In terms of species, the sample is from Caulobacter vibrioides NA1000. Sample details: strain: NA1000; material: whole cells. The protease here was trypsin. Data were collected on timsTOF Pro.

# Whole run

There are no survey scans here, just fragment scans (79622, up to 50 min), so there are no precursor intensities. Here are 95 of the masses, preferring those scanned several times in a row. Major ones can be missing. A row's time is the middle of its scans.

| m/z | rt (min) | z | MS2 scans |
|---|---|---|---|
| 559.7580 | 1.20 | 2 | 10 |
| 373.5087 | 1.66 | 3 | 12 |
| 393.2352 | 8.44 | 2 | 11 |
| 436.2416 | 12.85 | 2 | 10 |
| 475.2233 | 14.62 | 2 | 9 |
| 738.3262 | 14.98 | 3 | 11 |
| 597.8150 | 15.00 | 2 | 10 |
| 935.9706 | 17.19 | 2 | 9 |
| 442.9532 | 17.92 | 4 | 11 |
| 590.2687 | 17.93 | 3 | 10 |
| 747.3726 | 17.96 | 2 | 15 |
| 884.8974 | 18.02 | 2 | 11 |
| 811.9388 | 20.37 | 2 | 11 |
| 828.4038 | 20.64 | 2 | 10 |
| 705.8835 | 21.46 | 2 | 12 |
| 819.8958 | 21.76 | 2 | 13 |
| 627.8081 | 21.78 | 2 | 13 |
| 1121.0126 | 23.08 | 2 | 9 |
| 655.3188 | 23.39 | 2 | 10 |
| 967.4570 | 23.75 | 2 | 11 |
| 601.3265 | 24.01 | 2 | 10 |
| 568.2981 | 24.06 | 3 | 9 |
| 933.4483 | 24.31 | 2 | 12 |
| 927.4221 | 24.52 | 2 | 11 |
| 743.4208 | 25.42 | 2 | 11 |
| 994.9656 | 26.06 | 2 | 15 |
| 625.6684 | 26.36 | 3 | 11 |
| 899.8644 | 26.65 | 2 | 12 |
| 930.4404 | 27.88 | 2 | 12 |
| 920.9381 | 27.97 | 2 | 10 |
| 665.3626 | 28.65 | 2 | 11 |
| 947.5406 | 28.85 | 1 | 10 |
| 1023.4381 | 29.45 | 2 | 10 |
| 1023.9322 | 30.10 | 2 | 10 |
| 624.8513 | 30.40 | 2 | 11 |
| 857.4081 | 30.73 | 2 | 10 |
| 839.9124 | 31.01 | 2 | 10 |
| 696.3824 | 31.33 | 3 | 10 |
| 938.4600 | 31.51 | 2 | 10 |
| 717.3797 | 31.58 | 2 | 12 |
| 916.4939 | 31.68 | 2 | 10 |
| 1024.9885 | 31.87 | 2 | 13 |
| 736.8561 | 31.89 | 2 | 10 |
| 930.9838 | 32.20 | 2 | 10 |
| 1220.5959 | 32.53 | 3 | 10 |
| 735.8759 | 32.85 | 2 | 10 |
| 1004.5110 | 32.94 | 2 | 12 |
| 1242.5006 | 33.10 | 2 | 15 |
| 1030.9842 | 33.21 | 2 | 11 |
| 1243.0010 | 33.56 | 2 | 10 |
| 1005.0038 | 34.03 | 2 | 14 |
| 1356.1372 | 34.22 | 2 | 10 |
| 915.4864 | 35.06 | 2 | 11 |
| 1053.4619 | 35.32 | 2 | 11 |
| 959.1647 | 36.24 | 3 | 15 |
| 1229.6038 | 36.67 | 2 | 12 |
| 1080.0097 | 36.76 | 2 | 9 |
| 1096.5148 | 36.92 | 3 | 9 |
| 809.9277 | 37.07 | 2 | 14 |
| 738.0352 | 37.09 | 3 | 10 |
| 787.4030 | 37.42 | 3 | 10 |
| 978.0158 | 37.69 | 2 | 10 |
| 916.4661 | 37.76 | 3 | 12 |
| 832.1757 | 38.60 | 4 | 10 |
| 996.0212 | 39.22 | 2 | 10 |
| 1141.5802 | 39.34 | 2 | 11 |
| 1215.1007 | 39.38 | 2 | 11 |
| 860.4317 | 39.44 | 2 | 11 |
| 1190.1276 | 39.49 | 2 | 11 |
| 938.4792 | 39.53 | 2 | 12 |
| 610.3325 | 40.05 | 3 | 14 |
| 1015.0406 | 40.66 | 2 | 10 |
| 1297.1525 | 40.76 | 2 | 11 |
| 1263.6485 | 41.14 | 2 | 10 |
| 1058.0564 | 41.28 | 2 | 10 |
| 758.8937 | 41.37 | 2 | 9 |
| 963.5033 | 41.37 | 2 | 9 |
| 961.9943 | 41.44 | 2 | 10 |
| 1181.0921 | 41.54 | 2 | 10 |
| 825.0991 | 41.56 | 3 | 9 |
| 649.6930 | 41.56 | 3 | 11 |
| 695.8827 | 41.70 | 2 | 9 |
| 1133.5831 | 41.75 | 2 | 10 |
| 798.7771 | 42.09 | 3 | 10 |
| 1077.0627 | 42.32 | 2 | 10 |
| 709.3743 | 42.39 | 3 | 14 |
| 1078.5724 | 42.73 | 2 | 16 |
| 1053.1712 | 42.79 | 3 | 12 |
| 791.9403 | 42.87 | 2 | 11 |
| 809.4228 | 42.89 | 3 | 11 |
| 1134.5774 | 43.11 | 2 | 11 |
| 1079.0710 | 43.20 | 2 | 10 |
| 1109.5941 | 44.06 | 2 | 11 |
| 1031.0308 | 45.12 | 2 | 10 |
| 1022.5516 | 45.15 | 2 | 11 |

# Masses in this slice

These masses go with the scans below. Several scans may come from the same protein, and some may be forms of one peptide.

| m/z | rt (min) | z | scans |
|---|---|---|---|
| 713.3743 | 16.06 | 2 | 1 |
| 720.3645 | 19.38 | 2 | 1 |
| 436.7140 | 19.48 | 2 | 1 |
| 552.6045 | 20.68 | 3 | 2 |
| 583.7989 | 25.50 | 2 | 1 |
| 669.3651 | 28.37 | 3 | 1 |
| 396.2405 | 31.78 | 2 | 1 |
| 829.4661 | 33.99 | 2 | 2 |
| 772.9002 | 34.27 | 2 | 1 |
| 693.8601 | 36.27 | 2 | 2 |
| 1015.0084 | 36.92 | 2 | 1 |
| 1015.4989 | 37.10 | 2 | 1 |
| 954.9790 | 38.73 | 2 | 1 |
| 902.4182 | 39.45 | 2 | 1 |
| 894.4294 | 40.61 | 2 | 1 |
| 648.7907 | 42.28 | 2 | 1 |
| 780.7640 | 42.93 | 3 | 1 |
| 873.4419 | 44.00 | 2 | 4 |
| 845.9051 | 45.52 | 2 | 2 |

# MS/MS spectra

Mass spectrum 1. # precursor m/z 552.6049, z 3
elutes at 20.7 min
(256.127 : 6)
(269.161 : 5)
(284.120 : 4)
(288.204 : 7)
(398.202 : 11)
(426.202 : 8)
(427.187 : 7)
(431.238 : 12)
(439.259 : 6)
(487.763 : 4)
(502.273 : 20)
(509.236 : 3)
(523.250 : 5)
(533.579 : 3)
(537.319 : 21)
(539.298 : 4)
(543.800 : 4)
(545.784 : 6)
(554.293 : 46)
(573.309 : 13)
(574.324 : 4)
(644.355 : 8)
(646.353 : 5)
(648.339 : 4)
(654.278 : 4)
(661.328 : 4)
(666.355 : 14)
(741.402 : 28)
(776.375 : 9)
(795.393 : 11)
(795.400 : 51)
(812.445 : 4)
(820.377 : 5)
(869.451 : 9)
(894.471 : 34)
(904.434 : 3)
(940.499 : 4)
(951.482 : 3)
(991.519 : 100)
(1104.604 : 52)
Ion assignments: 431.238 is y5, 502.273 is y6 +A, 573.309 is y7 +A, 644.355 is y8 +A, 741.402 is y9 +P, 812.445 is y10 +A, 869.451 is y11 +G, 940.499 is y12 +A, 795.400 is y10-NH3, 398.202 is y10-NH3++, 661.328 is y16-NH3++, 426.202 is int. PEAGA, 523.250 is int. PEAGAP
Best match: TDTTAPEAGAPAAAAGGAR (90%)
From: Small ribosomal subunit protein bS18 (rpsR, B8GVN5)

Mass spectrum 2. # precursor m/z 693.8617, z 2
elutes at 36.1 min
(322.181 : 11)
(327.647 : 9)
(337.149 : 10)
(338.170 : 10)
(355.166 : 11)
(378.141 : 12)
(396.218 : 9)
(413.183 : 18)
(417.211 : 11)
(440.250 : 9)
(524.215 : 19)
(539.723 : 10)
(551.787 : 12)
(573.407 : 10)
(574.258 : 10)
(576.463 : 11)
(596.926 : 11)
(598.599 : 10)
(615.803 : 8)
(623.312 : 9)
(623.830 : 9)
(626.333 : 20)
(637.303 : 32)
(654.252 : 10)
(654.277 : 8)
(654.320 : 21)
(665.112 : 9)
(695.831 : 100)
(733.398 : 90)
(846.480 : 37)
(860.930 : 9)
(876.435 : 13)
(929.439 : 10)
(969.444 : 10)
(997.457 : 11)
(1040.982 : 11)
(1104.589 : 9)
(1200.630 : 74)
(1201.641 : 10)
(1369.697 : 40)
Ion assignments: 733.398 is y7, 846.480 is y8 +L, 1200.630 is y11 +PEQ, 413.183 is b3 +WPE, 654.320 is b5 +QL, 524.215 is b4-NH3, 637.303 is b5-NH3, 1201.641 is y11 13C
Best match: WPEQLPAGAVYR (90%)
From: Arylsulfatase family protein (CCNA_01230, A0A0H3C7G1)

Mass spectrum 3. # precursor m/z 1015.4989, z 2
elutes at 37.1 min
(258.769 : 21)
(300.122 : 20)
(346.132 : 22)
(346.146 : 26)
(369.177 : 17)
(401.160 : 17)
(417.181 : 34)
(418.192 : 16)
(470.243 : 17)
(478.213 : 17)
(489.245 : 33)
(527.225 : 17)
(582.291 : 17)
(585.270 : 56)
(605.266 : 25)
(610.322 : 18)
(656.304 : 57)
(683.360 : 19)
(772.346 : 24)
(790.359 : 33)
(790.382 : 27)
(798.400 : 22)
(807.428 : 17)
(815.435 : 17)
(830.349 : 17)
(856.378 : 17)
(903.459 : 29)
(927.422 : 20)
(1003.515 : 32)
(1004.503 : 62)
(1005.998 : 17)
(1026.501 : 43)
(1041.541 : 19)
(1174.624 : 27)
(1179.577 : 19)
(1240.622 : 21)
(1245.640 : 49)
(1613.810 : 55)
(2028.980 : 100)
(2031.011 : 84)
Ion assignments: 489.245 is y4, 790.359 is y7 +SVN(deam), 903.459 is y8 +L, 1004.503 is y9 +T, 1174.624 is y11 +AV, 1245.640 is y12 +A, 1613.810 is y16, 346.146 is b3 +VMD, 417.181 is b4 +A, 585.270 is b6 +PA, 656.304 is b7 +A, 856.378 is b9 +EA, 927.422 is b10 +A, 1026.501 is b11 +V, 1240.622 is b13 +TL, 772.346 is y7-H2O, 798.400 is y16-H2O++, 369.177 is int. PAAE
Best match: VMDAPAAEAAVTLSVN(deam)GQER (95%)
From: Fumarylpyruvate hydrolase (CCNA_03682, A0A0H3CE09)

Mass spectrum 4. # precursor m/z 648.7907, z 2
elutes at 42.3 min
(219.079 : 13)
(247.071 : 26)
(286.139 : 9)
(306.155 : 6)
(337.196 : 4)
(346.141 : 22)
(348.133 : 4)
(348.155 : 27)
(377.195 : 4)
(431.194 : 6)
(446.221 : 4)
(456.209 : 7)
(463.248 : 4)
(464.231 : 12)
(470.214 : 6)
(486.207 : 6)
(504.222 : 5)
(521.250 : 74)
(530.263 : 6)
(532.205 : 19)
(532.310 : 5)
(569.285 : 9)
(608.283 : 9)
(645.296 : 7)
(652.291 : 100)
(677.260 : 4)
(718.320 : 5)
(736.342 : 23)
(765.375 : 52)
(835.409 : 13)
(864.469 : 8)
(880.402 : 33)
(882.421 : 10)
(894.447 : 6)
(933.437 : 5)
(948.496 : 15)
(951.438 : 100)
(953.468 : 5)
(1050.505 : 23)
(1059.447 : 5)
Ion assignments: 306.155 is y2 +MR, 377.195 is y3 +A, 464.231 is y4 +S, 521.250 is y5 +G, 652.291 is y6 +M, 765.375 is y7 +L, 880.402 is y8 +D, 951.438 is y9 +A, 1050.505 is y10 +V, 247.071 is b2 +DM, 346.141 is b3 +V, 532.205 is b5 +AD, 645.296 is b6 +L, 446.221 is y4-H2O, 504.222 is y5-NH3, 933.437 is y9-H2O, 219.079 is a2, 286.139 is int. VAD, 431.194 is int. ADLM
Best match: DMVADLMGSAMR (99%)
From: Photosensory histidine protein kinase LovK (lovK, A0A0H3C379)

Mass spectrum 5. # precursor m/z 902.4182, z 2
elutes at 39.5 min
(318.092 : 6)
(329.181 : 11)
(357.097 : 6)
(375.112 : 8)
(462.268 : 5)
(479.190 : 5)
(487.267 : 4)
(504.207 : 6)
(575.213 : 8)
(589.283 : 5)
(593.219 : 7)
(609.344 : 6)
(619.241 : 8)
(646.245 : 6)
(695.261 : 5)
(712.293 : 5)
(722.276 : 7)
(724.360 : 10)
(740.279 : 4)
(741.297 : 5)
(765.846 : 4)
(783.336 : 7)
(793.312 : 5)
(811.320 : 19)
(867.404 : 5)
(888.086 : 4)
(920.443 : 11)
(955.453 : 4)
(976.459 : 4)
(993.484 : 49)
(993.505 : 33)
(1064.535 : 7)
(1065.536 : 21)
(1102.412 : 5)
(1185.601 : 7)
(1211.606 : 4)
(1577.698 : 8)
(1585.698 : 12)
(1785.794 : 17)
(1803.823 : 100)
Ion assignments: 462.268 is y4, 609.344 is y5 +F, 724.360 is y6 +D, 993.505 is y9 +PTA, 1064.535 is y10 +A, 1211.606 is y11 +F, 976.459 is y9-NH3, 575.213 is b6-NH3, 722.276 is b7-NH3, 793.312 is b8-NH3, 1065.536 is y10 13C
Best match: AFGNSDFAPTADFVTSR at M+1 (90%)
From: 2-oxoacid ferredoxin oxidoreductase Vor (vor, A0A0H3CCR2)

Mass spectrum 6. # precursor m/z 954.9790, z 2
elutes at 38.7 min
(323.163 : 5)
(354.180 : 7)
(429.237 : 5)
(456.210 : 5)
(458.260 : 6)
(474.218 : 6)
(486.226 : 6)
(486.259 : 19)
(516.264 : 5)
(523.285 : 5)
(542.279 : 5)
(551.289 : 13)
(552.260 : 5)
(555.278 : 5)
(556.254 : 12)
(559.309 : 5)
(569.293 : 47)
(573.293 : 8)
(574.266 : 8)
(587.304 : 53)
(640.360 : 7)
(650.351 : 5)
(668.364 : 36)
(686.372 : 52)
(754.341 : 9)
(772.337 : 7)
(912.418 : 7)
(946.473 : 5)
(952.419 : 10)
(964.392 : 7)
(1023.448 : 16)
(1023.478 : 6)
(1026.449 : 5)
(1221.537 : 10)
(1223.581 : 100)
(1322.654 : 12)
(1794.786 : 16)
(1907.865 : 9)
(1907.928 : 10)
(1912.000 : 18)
Ion assignments: 912.418 is y8, 1223.581 is y11 +PVD, 1322.654 is y12 +V, 429.237 is b4, 516.264 is b5 +S, 587.304 is b6 +A, 686.372 is b7 +V, 573.293 is y5-H2O, 574.266 is y5-NH3, 569.293 is b6-H2O, 668.364 is b7-H2O, 559.309 is a6, 946.473 is prec-NH3++
Best match: TVLDSAVPVDSFSESDIK (90%)
From: TonB-dependent outer membrane receptor (CCNA_01149, A0A0H3C8R7)

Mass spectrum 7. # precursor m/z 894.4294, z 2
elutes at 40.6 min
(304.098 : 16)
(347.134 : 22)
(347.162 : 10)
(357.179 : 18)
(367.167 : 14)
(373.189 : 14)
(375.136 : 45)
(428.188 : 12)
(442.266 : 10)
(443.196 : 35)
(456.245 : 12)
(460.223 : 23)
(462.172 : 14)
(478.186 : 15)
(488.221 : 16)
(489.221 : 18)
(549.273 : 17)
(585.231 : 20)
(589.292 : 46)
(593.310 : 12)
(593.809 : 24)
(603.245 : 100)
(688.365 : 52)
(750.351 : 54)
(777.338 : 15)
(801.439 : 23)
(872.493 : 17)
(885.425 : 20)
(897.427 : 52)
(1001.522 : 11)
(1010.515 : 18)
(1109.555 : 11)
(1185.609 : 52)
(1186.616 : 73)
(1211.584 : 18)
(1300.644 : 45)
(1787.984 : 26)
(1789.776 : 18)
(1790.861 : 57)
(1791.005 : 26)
Ion assignments: 347.162 is y3 +GDR, 589.292 is y5 +EI, 688.365 is y6 +V, 801.439 is y7 +I, 872.493 is y8 +A, 1001.522 is y9 +E, 1185.609 is y11 +PS, 593.310 is y11++, 1300.644 is y12 +D, 304.098 is b3 +MDG, 375.136 is b4 +A, 488.221 is b5 +L, 603.245 is b6 +D, 585.231 is b6-H2O, 460.223 is a5, 885.425 is prec-H2O++, 357.179 is int. DGAL, 1186.616 is y11 13C
Best match: MDGALDPSEAIVEIGDR (99%)
From: Oligoendopeptidase F (B7Z12_08265, A0A258D7Q3)

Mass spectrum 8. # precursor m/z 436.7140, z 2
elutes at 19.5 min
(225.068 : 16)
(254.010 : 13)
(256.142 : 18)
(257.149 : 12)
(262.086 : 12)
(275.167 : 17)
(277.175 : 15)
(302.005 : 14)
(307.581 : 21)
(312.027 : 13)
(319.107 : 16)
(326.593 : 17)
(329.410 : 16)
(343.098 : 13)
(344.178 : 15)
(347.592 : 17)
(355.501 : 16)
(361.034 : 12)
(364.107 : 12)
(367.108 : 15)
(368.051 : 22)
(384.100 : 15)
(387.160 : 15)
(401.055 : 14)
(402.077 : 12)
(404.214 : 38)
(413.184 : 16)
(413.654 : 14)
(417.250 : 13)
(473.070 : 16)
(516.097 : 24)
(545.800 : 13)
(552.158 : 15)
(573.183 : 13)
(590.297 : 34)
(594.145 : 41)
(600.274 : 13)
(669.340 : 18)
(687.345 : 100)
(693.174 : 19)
Ion assignments: 275.167 is y3 +AGK, 404.214 is y4 +E, 590.297 is y5 +W, 687.345 is y6 +P, 344.178 is y6++, 669.340 is y6-H2O, 413.184 is int. PWE
Best match: GQPWEAGK (90%)
From: Fumarylpyruvate hydrolase (CCNA_03682, A0A0H3CE09)

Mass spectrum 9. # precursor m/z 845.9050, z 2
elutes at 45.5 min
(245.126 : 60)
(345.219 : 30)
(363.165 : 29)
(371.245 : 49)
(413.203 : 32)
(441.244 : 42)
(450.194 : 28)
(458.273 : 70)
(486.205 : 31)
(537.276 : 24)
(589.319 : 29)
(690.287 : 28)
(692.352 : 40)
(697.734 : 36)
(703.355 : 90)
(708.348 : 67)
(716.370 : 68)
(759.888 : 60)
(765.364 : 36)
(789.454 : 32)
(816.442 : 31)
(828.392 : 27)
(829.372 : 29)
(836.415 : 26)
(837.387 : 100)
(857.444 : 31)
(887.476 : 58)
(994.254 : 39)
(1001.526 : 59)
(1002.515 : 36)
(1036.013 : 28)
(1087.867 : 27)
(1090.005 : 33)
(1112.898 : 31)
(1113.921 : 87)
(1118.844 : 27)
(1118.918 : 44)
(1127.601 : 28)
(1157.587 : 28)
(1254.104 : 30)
Ion assignments: 371.245 is y3 +PVR, 458.273 is y4 +S, 589.319 is y5 +M, 703.355 is y6 +N, 816.442 is y7 +L, 887.476 is y8 +A, 1001.526 is y9 +N, 716.370 is y12++ +PFW, 759.888 is y13++ +S, 690.287 is b6, 441.244 is y4-NH3, 486.205 is b5-H2O, 837.387 is prec-NH3++
Best match: DGSPFWNALNMSPVR (99%)
From: Photosensory histidine protein kinase LovK (lovK, A0A0H3C379)

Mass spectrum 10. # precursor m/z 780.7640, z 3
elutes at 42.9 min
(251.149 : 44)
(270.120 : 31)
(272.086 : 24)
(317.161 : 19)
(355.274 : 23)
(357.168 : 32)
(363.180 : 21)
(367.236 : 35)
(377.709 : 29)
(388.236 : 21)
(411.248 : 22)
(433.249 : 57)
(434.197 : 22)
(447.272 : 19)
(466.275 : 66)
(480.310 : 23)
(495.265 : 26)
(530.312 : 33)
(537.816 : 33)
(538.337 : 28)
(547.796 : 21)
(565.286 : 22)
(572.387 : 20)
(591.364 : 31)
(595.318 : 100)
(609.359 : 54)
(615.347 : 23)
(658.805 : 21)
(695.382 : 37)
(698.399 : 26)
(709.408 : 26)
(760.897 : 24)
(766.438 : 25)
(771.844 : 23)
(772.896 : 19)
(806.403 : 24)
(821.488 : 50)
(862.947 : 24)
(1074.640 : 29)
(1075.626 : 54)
Ion assignments: 466.275 is y4, 595.318 is y5 +E, 821.488 is y7 +LI, 411.248 is y7++, 1074.640 is y10 +PGV, 537.816 is y10++, 251.149 is b2 +HL, 447.272 is b4 +PV, 695.382 is b6 +TF, 433.249 is b8++ +GL, 530.312 is b5-H2O, 609.359 is int. PGVLIE, 615.347 is int. PVTFGL
Best match: HLPVTFGLDASQPGVLIEPPRP (90%)
From: JmjC domain-containing protein (CCNA_02359, A0A0H3CBW1)

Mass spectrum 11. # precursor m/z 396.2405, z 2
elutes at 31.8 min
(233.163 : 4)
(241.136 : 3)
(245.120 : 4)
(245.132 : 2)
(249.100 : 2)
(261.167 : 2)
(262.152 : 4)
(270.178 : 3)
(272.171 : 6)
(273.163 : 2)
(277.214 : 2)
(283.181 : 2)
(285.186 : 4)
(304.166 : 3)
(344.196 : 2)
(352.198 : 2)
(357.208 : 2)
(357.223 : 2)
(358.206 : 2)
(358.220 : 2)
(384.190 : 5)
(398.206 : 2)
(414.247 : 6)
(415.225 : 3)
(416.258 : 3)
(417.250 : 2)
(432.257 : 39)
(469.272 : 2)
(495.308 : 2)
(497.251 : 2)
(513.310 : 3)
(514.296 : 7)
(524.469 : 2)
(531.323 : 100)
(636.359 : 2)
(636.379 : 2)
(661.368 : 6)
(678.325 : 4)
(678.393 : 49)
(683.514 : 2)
Ion assignments: 262.152 is y2 +SR, 432.257 is y4 +GL, 531.323 is y5 +V, 678.393 is y6 +F, 417.250 is b4, 357.223 is y3-H2O, 358.206 is y3-NH3, 414.247 is y4-H2O, 513.310 is y5-H2O, 514.296 is y5-NH3, 661.368 is y6-NH3, 233.163 is a2, 304.166 is int. FVG
Best match: IFVGLSR (99%)
From: Photosensory histidine protein kinase LovK (lovK, A0A0H3C379)

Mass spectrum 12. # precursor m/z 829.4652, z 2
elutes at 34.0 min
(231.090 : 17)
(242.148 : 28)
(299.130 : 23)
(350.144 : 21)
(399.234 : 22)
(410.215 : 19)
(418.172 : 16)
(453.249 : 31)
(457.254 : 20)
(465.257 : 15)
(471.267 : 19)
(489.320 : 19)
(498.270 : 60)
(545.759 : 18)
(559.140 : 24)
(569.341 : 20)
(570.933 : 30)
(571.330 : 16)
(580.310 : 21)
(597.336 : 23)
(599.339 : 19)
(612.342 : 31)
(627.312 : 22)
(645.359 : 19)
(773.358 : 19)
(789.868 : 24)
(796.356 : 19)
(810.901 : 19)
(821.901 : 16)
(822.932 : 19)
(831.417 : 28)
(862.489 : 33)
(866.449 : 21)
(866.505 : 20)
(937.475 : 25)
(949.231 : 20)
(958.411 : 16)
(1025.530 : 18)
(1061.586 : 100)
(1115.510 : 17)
Ion assignments: 1061.586 is y11, 242.148 is b3 +LGA, 498.270 is b6 +GQA, 597.336 is b7 +V, 580.310 is b7-NH3, 1025.530 is b12-NH3, 569.341 is a7
Best match: LGAGQAVTVSASGATLVR (60%)
From: FecR family protein (CCNA_00595, A0A0H3C798), if the peptide is right

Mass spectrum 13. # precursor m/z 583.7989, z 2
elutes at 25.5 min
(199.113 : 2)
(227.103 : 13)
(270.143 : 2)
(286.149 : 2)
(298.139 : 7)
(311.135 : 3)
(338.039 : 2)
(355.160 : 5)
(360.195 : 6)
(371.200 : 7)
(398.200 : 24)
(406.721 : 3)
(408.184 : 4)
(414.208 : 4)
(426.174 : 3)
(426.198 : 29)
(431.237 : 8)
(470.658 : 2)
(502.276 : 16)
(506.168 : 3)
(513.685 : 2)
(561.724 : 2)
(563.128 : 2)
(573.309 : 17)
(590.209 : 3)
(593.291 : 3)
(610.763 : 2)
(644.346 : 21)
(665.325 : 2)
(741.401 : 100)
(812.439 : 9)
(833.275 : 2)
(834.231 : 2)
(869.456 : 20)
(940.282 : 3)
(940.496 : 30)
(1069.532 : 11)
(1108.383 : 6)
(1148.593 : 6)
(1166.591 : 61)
Compared with scan 1, the neutral mass is about 489.21 Da lighter. Recurring here: scan 1's y5, y6, y7, y8, y9, y10, y11 and y12.
Ion assignments: 360.195 is y4, 431.237 is y5 +A, 502.276 is y6 +A, 573.309 is y7 +A, 644.346 is y8 +A, 741.401 is y9 +P, 371.200 is y9++, 812.439 is y10 +A, 406.721 is y10++, 869.456 is y11 +G, 940.496 is y12 +A, 1069.532 is y13 +E, 227.103 is b2 +PE, 298.139 is b3 +A, 355.160 is b4 +G, 426.198 is b5 +A, 665.325 is b8 +PAA, 286.149 is y3-NH3, 414.208 is y5-NH3, 408.184 is b5-H2O, 270.143 is a3, 398.200 is a5, 1166.591 is prec
Best match: PEAGAPAAAAGGAR (99%)
From: Small ribosomal subunit protein bS18 (rpsR, B8GVN5)

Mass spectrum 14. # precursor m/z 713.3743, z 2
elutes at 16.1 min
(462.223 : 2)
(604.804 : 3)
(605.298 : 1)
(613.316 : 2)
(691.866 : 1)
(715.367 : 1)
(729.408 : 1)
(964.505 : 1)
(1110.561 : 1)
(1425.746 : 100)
Ion assignments: 462.223 is y4, 613.316 is y11++, 964.505 is b9, 1110.561 is y10-H2O, 604.804 is y11-NH3++, 1425.746 is prec
Best match: VTPVAQRPDSAER (60%)
From: FecR family protein (CCNA_00595, A0A0H3C798), if the peptide is right

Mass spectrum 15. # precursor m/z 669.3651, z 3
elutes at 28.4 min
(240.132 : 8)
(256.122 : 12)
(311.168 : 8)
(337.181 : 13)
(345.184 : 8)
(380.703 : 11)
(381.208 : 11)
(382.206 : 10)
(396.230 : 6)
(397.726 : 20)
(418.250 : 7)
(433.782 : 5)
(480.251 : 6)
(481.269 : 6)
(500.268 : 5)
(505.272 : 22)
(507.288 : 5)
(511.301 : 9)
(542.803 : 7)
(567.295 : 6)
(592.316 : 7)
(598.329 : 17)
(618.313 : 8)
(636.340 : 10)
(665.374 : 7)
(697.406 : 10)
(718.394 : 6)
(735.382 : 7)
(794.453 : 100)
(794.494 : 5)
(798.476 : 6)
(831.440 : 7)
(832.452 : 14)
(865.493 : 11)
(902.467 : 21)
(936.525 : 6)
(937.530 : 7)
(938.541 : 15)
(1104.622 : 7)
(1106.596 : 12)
Ion assignments: -
Best match: none found

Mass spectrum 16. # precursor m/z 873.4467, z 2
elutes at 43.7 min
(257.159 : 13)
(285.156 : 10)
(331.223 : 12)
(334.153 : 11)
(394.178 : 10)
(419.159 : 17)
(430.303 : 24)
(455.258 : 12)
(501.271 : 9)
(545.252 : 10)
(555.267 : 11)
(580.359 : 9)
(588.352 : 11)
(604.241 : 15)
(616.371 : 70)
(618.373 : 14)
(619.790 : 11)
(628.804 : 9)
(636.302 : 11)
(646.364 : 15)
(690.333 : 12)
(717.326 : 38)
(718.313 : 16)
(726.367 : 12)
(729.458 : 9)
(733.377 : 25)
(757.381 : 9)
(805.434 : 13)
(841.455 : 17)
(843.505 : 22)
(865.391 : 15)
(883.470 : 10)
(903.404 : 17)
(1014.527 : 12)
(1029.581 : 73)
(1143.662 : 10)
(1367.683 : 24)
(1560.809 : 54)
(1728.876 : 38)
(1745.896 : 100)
Ion assignments: 430.303 is y4, 616.371 is y6 +GE, 729.458 is y7 +I, 843.505 is y8 +N, 1029.581 is y9 +W, 1560.809 is y14, 285.156 is b3 +GQV, 604.241 is b6 +GDM(ox), 717.326 is b7 +I, 903.404 is b8 +W, 257.159 is a3, 841.455 is prec-CH4SO++, 1745.896 is prec, 419.159 is int. VGDM(ox)
Best match: GQVGDM(ox)IWNIGEVIAK (99%)
From: Fumarylpyruvate hydrolase (CCNA_03682, A0A0H3CE09)

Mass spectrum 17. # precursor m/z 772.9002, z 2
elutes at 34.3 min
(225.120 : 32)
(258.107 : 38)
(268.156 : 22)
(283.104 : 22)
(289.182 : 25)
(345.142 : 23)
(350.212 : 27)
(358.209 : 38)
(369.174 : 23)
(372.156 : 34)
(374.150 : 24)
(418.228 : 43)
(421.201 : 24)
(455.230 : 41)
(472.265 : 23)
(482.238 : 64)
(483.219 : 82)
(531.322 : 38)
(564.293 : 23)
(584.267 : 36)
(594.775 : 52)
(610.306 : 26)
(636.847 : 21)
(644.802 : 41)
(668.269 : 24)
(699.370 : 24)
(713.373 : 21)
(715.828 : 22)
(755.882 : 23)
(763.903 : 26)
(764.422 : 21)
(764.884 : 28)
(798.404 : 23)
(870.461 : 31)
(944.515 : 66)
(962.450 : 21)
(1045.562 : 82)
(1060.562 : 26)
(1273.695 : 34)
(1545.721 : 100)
Ion assignments: 289.182 is y3 +AAK, 418.228 is y4 +E, 531.322 is y5 +L, 944.515 is y9, 1045.562 is y10 +T, 636.847 is y12++ +NL, 870.461 is y8-NH3, 482.238 is b6-H2O, 483.219 is b6-NH3, 584.267 is b7-NH3, 763.903 is prec-H2O++
Best match: GSAGNLTGDQLLEAAK (90%)
From: JmjC domain-containing protein (CCNA_02359, A0A0H3CBW1)

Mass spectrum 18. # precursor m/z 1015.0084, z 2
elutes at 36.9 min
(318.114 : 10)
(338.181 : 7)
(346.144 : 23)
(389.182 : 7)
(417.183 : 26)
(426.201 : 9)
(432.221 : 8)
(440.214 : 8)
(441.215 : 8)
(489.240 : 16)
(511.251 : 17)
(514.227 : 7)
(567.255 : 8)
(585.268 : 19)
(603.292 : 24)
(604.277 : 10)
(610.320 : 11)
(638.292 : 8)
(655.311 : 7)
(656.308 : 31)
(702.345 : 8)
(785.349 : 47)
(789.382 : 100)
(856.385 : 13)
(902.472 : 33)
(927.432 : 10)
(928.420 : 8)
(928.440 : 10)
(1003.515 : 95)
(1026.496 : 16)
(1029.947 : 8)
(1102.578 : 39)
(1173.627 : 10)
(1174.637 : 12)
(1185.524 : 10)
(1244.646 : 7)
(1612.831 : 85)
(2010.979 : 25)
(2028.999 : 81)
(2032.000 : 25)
Against scan 3, this peptide measures about 0.98 Da lighter. Shared peaks include that scan's b3, b4, b6, b7, b9, b10, b11 and y4. Shifted by that mass: that scan's y7 to 789.382, y8 to 902.472, y9 to 1003.515, y11 to 1173.627, y12 to 1244.646.
Ion assignments: 432.221 is y3 +QER, 489.240 is y4 +G, 603.292 is y5 +N, 702.345 is y6 +V, 789.382 is y7 +S, 902.472 is y8 +L, 1003.515 is y9 +T, 1102.578 is y10 +V, 1173.627 is y11 +A, 1244.646 is y12 +A, 1612.831 is y16, 346.144 is b3 +VMD, 417.183 is b4 +A, 514.227 is b5 +P, 585.268 is b6 +A, 656.308 is b7 +A, 785.349 is b8 +E, 856.385 is b9 +A, 927.432 is b10 +A, 1026.496 is b11 +V, 567.255 is b6-H2O, 638.292 is b7-H2O, 389.182 is a4, 2028.999 is prec, 318.114 is int. MDA, 440.214 is int. PAAEA, 511.251 is int. PAAEAA, 928.440 is b10 13C, 1174.637 is y11 13C
Best match: VMDAPAAEAAVTLSVNGQER (99%)
From: Fumarylpyruvate hydrolase (CCNA_03682, A0A0H3CE09)

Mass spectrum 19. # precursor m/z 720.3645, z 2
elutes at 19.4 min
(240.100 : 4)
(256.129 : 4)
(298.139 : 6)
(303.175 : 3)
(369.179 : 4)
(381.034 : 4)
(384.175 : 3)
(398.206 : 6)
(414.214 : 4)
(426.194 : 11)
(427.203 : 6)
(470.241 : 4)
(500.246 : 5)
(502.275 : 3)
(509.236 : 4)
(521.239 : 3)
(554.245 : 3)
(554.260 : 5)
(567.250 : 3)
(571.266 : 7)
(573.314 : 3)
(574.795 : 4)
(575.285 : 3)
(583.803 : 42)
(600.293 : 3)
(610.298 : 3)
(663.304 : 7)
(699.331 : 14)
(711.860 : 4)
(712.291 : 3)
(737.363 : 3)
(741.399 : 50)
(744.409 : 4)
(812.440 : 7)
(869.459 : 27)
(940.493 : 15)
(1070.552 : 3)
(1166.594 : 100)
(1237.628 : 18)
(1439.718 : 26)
Compared with scan 1, the neutral mass is about 216.08 Da lighter. Recurring here: that scan's y6, y7, y9, y10, y11 and y12.
Ion assignments: 303.175 is y3 +GAR, 502.275 is y6 +AAG, 573.314 is y7 +A, 741.399 is y9 +PA, 812.440 is y10 +A, 869.459 is y11 +G, 940.493 is y12 +A, 1166.594 is y14 +PE, 583.803 is y14++, 1237.628 is y15 +A, 571.266 is b6, 699.331 is b8 +GA, 414.214 is y5-NH3, 398.206 is y10-NH3++, 574.795 is y14-H2O++, 575.285 is y14-NH3++, 256.129 is b3-H2O, 711.860 is prec-NH3++, 1439.718 is prec, 298.139 is int. APE, 369.179 is int. APEA
Best match: TTAPEAGAPAAAAGGAR (99%)
From: Small ribosomal subunit protein bS18 (rpsR, B8GVN5)

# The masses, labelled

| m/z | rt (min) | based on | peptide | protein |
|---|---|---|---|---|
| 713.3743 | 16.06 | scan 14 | VTPVAQRPDSAER (uncertain) | FecR family protein (A0A0H3C798), if the peptide is right |
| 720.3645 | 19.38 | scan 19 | TTAPEAGAPAAAAGGAR | rpsR |
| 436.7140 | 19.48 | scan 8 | GQPWEAGK | Fumarylpyruvate hydrolase (A0A0H3CE09) |
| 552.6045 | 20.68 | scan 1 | TDTTAPEAGAPAAAAGGAR | rpsR |
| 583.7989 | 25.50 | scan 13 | PEAGAPAAAAGGAR | rpsR |
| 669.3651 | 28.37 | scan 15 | unknown | - |
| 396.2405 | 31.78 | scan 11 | IFVGLSR | lovK |
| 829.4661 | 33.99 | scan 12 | LGAGQAVTVSASGATLVR (uncertain) | FecR family protein (A0A0H3C798), if the peptide is right |
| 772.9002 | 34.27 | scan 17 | GSAGNLTGDQLLEAAK | JmjC domain-containing protein (A0A0H3CBW1) |
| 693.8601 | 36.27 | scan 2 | WPEQLPAGAVYR | Arylsulfatase family protein (A0A0H3C7G1) |
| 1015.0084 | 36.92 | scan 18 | VMDAPAAEAAVTLSVNGQER | Fumarylpyruvate hydrolase (A0A0H3CE09) |
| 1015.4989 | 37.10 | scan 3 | VMDAPAAEAAVTLSVN(deam)GQER | Fumarylpyruvate hydrolase (A0A0H3CE09) |
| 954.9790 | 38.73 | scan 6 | TVLDSAVPVDSFSESDIK | TonB-dependent outer membrane receptor (A0A0H3C8R7) |
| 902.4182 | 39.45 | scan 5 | AFGNSDFAPTADFVTSR at M+1 | vor |
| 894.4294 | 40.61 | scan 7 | MDGALDPSEAIVEIGDR | Oligoendopeptidase F (A0A258D7Q3) |
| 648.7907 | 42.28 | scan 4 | DMVADLMGSAMR | lovK |
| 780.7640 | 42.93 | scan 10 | HLPVTFGLDASQPGVLIEPPRP | JmjC domain-containing protein (A0A0H3CBW1) |
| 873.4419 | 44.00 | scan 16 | GQVGDM(ox)IWNIGEVIAK | Fumarylpyruvate hydrolase (A0A0H3CE09) |
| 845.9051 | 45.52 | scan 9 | DGSPFWNALNMSPVR | lovK |

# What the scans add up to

- Scans 1, 13 and 19: 3 peptides of Small ribosomal subunit protein bS18 (rpsR, B8GVN5). These scans cover residues 2-20 of its 92 residues.
- Scans 3, 8, 16 and 18: 3 peptides of Fumarylpyruvate hydrolase (CCNA_03682, A0A0H3CE09). These scans cover residues 124-131, 144-163 and 166-181 of its 226 residues.
- Scans 4, 9 and 11: 3 peptides of Photosensory histidine protein kinase LovK (lovK, A0A0H3C379). These scans cover residues 106-120, 243-254 and 300-306 of its 368 residues.
- Scans 10 and 17: 2 peptides of JmjC domain-containing protein (CCNA_02359, A0A0H3CBW1). These scans cover residues 104-119 and 323-344 of its 344 residues.